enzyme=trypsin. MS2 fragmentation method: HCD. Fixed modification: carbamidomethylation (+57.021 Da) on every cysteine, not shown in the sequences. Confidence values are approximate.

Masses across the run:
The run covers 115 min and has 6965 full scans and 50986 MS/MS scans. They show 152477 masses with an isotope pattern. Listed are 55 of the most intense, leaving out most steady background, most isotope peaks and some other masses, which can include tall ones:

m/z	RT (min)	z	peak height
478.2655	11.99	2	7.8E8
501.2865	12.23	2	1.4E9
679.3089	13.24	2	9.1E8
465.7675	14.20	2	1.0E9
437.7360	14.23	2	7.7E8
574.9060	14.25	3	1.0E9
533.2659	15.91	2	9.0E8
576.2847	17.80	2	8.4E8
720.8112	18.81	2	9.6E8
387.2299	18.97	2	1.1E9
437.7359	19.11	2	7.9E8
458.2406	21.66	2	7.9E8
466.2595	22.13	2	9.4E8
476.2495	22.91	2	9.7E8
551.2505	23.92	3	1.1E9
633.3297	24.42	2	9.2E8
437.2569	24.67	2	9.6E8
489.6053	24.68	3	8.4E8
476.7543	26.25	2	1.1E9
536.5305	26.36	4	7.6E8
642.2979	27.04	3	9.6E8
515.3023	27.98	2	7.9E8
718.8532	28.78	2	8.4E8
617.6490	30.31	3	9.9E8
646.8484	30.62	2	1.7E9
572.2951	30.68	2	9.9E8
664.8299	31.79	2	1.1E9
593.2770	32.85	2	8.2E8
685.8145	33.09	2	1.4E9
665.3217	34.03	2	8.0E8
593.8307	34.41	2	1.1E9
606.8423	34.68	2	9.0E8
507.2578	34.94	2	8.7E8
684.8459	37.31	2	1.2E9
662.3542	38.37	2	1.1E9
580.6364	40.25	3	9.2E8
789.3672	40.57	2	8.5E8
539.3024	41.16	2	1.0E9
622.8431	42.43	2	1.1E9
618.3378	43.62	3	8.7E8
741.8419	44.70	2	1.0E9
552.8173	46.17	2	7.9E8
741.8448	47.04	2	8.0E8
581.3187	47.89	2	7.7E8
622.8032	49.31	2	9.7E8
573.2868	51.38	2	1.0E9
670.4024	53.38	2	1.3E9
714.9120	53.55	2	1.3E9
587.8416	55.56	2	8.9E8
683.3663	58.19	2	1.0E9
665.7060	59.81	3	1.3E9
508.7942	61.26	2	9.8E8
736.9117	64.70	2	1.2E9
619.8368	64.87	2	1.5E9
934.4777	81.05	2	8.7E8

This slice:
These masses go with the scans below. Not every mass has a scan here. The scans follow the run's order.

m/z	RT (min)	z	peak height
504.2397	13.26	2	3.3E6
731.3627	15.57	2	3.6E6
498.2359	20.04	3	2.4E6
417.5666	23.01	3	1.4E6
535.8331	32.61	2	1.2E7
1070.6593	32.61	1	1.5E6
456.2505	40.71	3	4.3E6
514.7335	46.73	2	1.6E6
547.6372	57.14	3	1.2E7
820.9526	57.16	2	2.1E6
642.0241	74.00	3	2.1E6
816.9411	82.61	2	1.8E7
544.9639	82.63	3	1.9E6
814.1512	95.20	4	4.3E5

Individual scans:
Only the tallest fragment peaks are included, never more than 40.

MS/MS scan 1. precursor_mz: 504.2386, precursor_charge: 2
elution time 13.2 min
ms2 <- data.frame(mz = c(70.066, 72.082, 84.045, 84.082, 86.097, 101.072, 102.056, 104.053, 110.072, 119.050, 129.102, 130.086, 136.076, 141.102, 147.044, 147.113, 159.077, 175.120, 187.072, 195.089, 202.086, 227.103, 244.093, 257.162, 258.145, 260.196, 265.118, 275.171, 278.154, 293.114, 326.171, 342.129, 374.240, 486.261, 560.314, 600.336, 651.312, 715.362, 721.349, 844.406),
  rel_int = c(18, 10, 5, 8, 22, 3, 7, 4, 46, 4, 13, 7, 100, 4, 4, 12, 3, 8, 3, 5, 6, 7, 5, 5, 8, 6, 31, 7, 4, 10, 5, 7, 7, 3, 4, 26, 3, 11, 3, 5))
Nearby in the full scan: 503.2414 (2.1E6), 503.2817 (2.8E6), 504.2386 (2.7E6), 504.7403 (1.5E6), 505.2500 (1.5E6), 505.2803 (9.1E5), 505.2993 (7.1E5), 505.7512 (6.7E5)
Candidates, best first: {"YEDPEVQK": "99%"}
Peak annotations:
* 70.066 = imm(P)
* 72.082 = imm(V)
* 84.045 = imm(E-H2O)
* 84.082 = imm(K-NH3)
* 101.072 = imm(Q)
* 102.056 = imm(E)
* 129.102 = y1-H2O
* 130.086 = y1-NH3
* 136.076 = imm(Y)
* 147.113 = y1
* 227.103 = internal PE
* 257.162 = y2-H2O
* 258.145 = y2-NH3
* 265.118 = a2
* 275.171 = y2
* 293.114 = b2
* 326.171 = internal PEV
* 342.129 = internal EDP
* 374.240 = y3
* 486.261 = y4-NH3
* 600.336 = y5
* 715.362 = y6
* 844.406 = y7

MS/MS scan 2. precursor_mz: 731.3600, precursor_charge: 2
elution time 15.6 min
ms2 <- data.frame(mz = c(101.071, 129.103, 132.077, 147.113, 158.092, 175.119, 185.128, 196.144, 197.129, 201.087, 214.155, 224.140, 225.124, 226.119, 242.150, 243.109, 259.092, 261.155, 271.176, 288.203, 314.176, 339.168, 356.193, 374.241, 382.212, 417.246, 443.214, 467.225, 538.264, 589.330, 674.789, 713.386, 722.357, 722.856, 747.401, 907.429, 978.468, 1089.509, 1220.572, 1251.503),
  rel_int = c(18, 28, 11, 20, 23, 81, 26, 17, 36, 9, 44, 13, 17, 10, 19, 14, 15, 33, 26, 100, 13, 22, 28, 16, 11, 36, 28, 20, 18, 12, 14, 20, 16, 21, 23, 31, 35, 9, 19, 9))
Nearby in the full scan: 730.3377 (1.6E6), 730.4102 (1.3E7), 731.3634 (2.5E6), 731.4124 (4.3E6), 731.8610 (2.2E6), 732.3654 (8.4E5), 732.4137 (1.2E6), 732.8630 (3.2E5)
Candidates, best first: {"QLNQACGTSQLNK": "99%"}
Peak annotations:
* 101.071 = a1
* 129.103 = y1-H2O
* 147.113 = y1
* 214.155 = a2
* 224.140 = b2-H2O
* 225.124 = b2-NH3
* 242.150 = b2
* 243.109 = internal NQ
* 261.155 = y2
* 339.168 = b3-NH3
* 356.193 = b3
* 374.241 = y3
* 467.225 = b4-NH3
* 538.264 = b5-NH3
* 589.330 = y5
* 722.357 = p-H2O^2
* 722.856 = p-H2O^2+i
* 747.401 = y7
* 907.429 = y8
* 978.468 = y9
* 1089.509 = y10-NH3
* 1220.572 = y11

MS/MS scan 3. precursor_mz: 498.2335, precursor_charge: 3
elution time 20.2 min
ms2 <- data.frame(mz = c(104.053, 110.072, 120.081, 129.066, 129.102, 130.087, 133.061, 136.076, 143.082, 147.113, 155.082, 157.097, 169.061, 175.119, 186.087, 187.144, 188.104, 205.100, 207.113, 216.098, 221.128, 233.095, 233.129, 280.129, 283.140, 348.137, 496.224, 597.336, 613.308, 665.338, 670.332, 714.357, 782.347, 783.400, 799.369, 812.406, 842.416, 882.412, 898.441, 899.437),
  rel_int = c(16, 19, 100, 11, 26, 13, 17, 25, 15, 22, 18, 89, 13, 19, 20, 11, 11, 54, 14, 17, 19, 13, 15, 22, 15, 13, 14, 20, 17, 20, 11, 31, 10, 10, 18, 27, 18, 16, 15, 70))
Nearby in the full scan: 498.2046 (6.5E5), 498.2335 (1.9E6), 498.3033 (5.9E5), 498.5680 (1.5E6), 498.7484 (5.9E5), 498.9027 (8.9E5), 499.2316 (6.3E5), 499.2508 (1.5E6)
Candidates, best first: {"TMNTFVENHTNGK": "90%"}
Peak annotations:
* 104.053 = imm(M)
* 110.072 = imm(H)
* 120.081 = imm(F)
* 129.102 = y1-H2O
* 130.087 = y1-NH3
* 147.113 = y1
* 205.100 = a2
* 233.095 = b2
* 670.332 = y6
* 782.347 = y7-NH3
* 799.369 = y7
* 898.441 = y8

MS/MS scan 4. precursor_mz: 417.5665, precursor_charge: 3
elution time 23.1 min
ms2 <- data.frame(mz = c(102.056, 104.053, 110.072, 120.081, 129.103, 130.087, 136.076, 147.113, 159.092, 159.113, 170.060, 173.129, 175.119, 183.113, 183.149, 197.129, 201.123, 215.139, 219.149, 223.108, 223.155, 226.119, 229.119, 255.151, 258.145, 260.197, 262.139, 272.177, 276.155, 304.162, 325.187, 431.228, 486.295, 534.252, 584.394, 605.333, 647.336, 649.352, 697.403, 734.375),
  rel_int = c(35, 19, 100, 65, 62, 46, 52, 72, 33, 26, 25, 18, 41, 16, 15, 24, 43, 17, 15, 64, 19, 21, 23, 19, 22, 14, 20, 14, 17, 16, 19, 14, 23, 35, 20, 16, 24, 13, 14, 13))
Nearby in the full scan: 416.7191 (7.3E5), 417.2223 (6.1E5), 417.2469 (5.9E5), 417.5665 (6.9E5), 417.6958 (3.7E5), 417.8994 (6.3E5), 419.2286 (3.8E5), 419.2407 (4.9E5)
Candidates, best first: {"PSLTHVEPIEK at M+1": "75%"}
Peak annotations:
* 102.056 = imm(E)
* 110.072 = imm(H)
* 129.103 = y1-H2O
* 130.087 = y1-NH3
* 147.113 = y1
* 258.145 = y2-H2O
* 276.155 = y2
* 431.228 = b8^2
* 486.295 = y4

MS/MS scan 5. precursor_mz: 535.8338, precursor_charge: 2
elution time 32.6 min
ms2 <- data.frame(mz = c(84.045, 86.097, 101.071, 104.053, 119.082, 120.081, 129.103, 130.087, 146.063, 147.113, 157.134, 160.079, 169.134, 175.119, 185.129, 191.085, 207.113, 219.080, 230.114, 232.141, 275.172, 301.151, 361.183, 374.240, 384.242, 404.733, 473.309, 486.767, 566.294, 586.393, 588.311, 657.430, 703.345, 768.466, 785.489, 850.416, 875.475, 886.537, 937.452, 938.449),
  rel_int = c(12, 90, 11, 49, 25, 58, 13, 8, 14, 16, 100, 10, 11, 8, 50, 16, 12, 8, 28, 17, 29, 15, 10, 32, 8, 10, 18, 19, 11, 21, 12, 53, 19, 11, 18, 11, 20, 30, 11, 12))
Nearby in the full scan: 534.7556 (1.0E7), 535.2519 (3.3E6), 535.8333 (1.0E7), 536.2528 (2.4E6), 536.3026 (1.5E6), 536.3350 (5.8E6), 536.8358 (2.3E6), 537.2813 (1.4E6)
Candidates, best first: {"ALTQALVVGAK": "99%"}
Peak annotations:
* 84.045 = imm(Q-NH3)
* 86.097 = imm(L/I)
* 101.071 = imm(Q)
* 129.103 = y1-H2O
* 130.087 = y1-NH3
* 147.113 = y1
* 157.134 = a2
* 185.129 = b2
* 230.114 = internal TQ
* 275.172 = y3
* 301.151 = internal TQA
* 374.240 = y4
* 473.309 = y5
* 586.393 = y6
* 657.430 = y7
* 768.466 = y8-NH3
* 785.489 = y8
* 886.537 = y9

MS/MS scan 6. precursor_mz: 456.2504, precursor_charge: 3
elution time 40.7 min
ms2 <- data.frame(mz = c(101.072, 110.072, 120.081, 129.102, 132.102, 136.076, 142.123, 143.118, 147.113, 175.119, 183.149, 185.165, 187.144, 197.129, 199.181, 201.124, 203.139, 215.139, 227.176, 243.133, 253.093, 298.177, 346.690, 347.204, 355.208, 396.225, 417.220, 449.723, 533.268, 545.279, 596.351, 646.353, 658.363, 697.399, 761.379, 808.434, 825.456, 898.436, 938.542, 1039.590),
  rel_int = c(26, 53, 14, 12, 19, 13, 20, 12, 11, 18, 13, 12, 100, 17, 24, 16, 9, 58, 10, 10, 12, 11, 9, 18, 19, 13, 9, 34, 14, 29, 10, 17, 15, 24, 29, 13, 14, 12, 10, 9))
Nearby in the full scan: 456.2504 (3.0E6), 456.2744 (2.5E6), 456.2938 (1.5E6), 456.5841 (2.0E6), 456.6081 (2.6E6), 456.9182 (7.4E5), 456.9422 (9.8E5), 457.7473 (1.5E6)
Candidates, best first: {"ILEIHDLADTAR": "99%"}
Peak annotations:
* 110.072 = imm(H)
* 175.119 = y1
* 199.181 = a2
* 227.176 = b2
* 347.204 = y3
* 449.723 = y8^2
* 533.268 = y5
* 646.353 = y6
* 761.379 = y7
* 898.436 = y8
Likely interfering peptide: ITLTLQTLQHAK, 3+, precursor 456.27. Ions: y1 147.113, b2 215.139, y3 355.208, y5 596.351, y6 697.399, y7 825.456, y8 938.542, y9 1039.590

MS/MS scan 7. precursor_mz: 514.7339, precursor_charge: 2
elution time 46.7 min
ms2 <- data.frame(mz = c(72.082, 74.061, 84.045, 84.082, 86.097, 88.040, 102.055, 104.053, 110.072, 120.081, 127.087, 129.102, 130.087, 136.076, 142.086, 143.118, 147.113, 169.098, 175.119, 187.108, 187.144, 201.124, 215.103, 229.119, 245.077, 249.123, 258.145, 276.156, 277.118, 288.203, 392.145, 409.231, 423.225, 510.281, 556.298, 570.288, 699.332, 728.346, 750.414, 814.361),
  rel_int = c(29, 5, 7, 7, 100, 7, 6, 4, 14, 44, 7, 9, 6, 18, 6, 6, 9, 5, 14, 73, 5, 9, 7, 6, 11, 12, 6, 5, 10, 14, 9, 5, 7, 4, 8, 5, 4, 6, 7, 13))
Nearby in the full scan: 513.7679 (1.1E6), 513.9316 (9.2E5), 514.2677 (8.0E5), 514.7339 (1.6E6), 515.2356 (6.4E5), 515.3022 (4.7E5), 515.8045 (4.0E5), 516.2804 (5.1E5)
Candidates, best first: {"DVDEFFEK": "99%"}
Peak annotations:
* 72.082 = imm(V)
* 84.045 = imm(E-H2O)
* 84.082 = imm(K-NH3)
* 88.040 = a1
* 102.055 = imm(E)
* 120.081 = imm(F)
* 129.102 = y1-H2O
* 130.087 = y1-NH3
* 147.113 = y1
* 187.108 = a2
* 215.103 = b2
* 245.077 = internal DE
* 249.123 = internal EF-CO
* 258.145 = y2-H2O
* 276.156 = y2
* 277.118 = internal EF
* 392.145 = internal DEF
* 423.225 = y3
* 570.288 = y4
* 699.332 = y5
* 814.361 = y6

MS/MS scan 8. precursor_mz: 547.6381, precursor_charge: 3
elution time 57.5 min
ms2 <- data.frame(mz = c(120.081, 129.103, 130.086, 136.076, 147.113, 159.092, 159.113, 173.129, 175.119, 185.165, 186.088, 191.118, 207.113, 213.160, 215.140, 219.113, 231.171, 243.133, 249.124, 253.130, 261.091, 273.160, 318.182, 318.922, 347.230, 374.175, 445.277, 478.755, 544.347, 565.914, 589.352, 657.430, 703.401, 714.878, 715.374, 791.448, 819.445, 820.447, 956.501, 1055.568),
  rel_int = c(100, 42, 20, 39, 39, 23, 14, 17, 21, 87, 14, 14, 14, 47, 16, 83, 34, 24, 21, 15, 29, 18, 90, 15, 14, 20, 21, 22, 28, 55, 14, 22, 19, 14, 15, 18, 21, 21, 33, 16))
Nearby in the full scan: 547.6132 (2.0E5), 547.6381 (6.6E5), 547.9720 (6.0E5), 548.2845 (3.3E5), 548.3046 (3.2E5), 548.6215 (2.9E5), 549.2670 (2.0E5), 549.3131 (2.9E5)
Candidates, best first: {"VLEMIVHETELSIK": "99%"}
Peak annotations:
* 129.103 = y1-H2O
* 130.086 = y1-NH3
* 147.113 = y1
* 185.165 = a2
* 213.160 = b2
* 347.230 = y3
* 374.175 = internal LEM
* 478.755 = y8^2
* 589.352 = y5
* 714.878 = y12^2
* 715.374 = y12^2+i
* 819.445 = y7
* 820.447 = y7+i
* 956.501 = y8
* 1055.568 = y9

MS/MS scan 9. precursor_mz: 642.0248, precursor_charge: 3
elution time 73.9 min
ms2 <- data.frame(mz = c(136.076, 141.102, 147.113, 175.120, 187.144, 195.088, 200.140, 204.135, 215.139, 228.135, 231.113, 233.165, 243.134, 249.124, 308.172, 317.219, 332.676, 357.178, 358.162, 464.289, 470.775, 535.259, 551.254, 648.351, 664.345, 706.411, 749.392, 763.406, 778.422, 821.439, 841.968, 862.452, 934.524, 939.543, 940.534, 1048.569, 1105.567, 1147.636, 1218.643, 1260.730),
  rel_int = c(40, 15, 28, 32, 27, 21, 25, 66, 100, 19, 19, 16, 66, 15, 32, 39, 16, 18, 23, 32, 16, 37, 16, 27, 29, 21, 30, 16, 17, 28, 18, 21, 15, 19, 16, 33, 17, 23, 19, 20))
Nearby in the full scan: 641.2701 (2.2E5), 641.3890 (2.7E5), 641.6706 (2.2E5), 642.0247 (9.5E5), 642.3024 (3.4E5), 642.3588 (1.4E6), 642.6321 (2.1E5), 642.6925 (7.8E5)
Candidates, best first: {"IENIGHLVNLDELFIGK": "99%"}
Peak annotations:
* 147.113 = y1
* 195.088 = internal GH
* 200.140 = internal NI-CO
* 204.135 = y2
* 215.139 = a2
* 228.135 = internal NI
* 243.134 = b2
* 308.172 = internal IGH
* 317.219 = y3
* 332.676 = b6^2
* 357.178 = b3
* 358.162 = internal LDE
* 464.289 = y4
* 664.345 = b6
* 706.411 = y6
* 821.439 = y7
* 934.524 = y8
* 1048.569 = y9
* 1147.636 = y10
* 1218.643 = b11
* 1260.730 = y11

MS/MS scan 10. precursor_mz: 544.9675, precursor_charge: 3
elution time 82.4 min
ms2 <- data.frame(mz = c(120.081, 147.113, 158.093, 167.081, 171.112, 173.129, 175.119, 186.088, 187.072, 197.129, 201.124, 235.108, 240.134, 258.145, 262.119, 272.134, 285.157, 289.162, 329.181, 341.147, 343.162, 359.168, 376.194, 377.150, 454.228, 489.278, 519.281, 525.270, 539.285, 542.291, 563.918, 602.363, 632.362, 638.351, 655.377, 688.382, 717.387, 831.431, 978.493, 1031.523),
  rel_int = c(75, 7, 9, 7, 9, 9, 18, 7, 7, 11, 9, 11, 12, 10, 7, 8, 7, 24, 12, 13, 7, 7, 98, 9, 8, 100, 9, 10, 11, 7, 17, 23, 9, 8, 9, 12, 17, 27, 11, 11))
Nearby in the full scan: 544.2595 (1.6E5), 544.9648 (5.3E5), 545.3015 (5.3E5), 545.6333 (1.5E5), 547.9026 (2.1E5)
Candidates, best first: {"IGSIANVFNDLLSGGR": "90%"}
Peak annotations:
* 120.081 = imm(F)
* 158.093 = y1-NH3
* 171.112 = b2
* 173.129 = internal SI-CO
* 175.119 = y1
* 186.088 = internal AN
* 201.124 = internal SI
* 240.134 = b3-H2O
* 258.145 = b3
* 262.119 = internal FN
* 272.134 = y3-NH3
* 285.157 = internal ANV
* 289.162 = y3
* 329.181 = internal GSIA
* 343.162 = internal NDL
* 359.168 = y4-NH3
* 376.194 = y4
* 489.278 = y5
* 539.285 = y10^2
* 602.363 = y6
* 638.351 = b7-NH3
* 655.377 = b7
* 717.387 = y7
* 831.431 = y8
* 978.493 = y9
* 1031.523 = b10

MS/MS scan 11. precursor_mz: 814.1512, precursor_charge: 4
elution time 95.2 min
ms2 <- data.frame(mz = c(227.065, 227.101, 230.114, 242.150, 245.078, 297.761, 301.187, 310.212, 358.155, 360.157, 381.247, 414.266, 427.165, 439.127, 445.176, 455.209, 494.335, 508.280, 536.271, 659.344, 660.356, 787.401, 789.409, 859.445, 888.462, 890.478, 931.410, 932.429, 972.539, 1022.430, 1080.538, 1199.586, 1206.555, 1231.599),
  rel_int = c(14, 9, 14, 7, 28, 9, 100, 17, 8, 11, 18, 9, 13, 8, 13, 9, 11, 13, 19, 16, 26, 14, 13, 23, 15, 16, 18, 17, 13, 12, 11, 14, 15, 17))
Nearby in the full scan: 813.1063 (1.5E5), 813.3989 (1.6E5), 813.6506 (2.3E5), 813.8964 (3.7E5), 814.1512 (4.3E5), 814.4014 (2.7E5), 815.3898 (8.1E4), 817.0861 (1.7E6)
Candidates, best first: {"EDLPVLAIDSFQHMYLFPDMTQMNIPGK at M+3": "90%"}
Peak annotations:
* 227.065 = b2-H2O
* 245.078 = b2
* 301.187 = y3
* 310.212 = internal LPV
* 358.155 = b3
* 381.247 = internal PVLA
* 414.266 = y4
* 455.209 = b4
* 536.271 = b5-H2O
* 659.344 = y6
* 787.401 = y7
* 888.462 = y8
* 1231.599 = y11

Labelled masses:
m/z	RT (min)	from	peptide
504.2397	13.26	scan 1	YEDPEVQK
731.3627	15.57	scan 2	QLNQACGTSQLNK
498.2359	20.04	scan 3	TMNTFVENHTNGK
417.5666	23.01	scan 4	PSLTHVEPIEK at M+1 (uncertain)
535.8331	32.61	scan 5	ALTQALVVGAK
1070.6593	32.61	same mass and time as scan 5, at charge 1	ALTQALVVGAK
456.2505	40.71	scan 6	ILEIHDLADTAR
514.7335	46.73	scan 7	DVDEFFEK
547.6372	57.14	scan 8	VLEMIVHETELSIK
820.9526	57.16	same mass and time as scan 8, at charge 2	VLEMIVHETELSIK
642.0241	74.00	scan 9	IENIGHLVNLDELFIGK
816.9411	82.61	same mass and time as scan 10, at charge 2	IGSIANVFNDLLSGGR
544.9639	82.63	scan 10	IGSIANVFNDLLSGGR
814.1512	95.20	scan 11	EDLPVLAIDSFQHMYLFPDMTQMNIPGK at M+3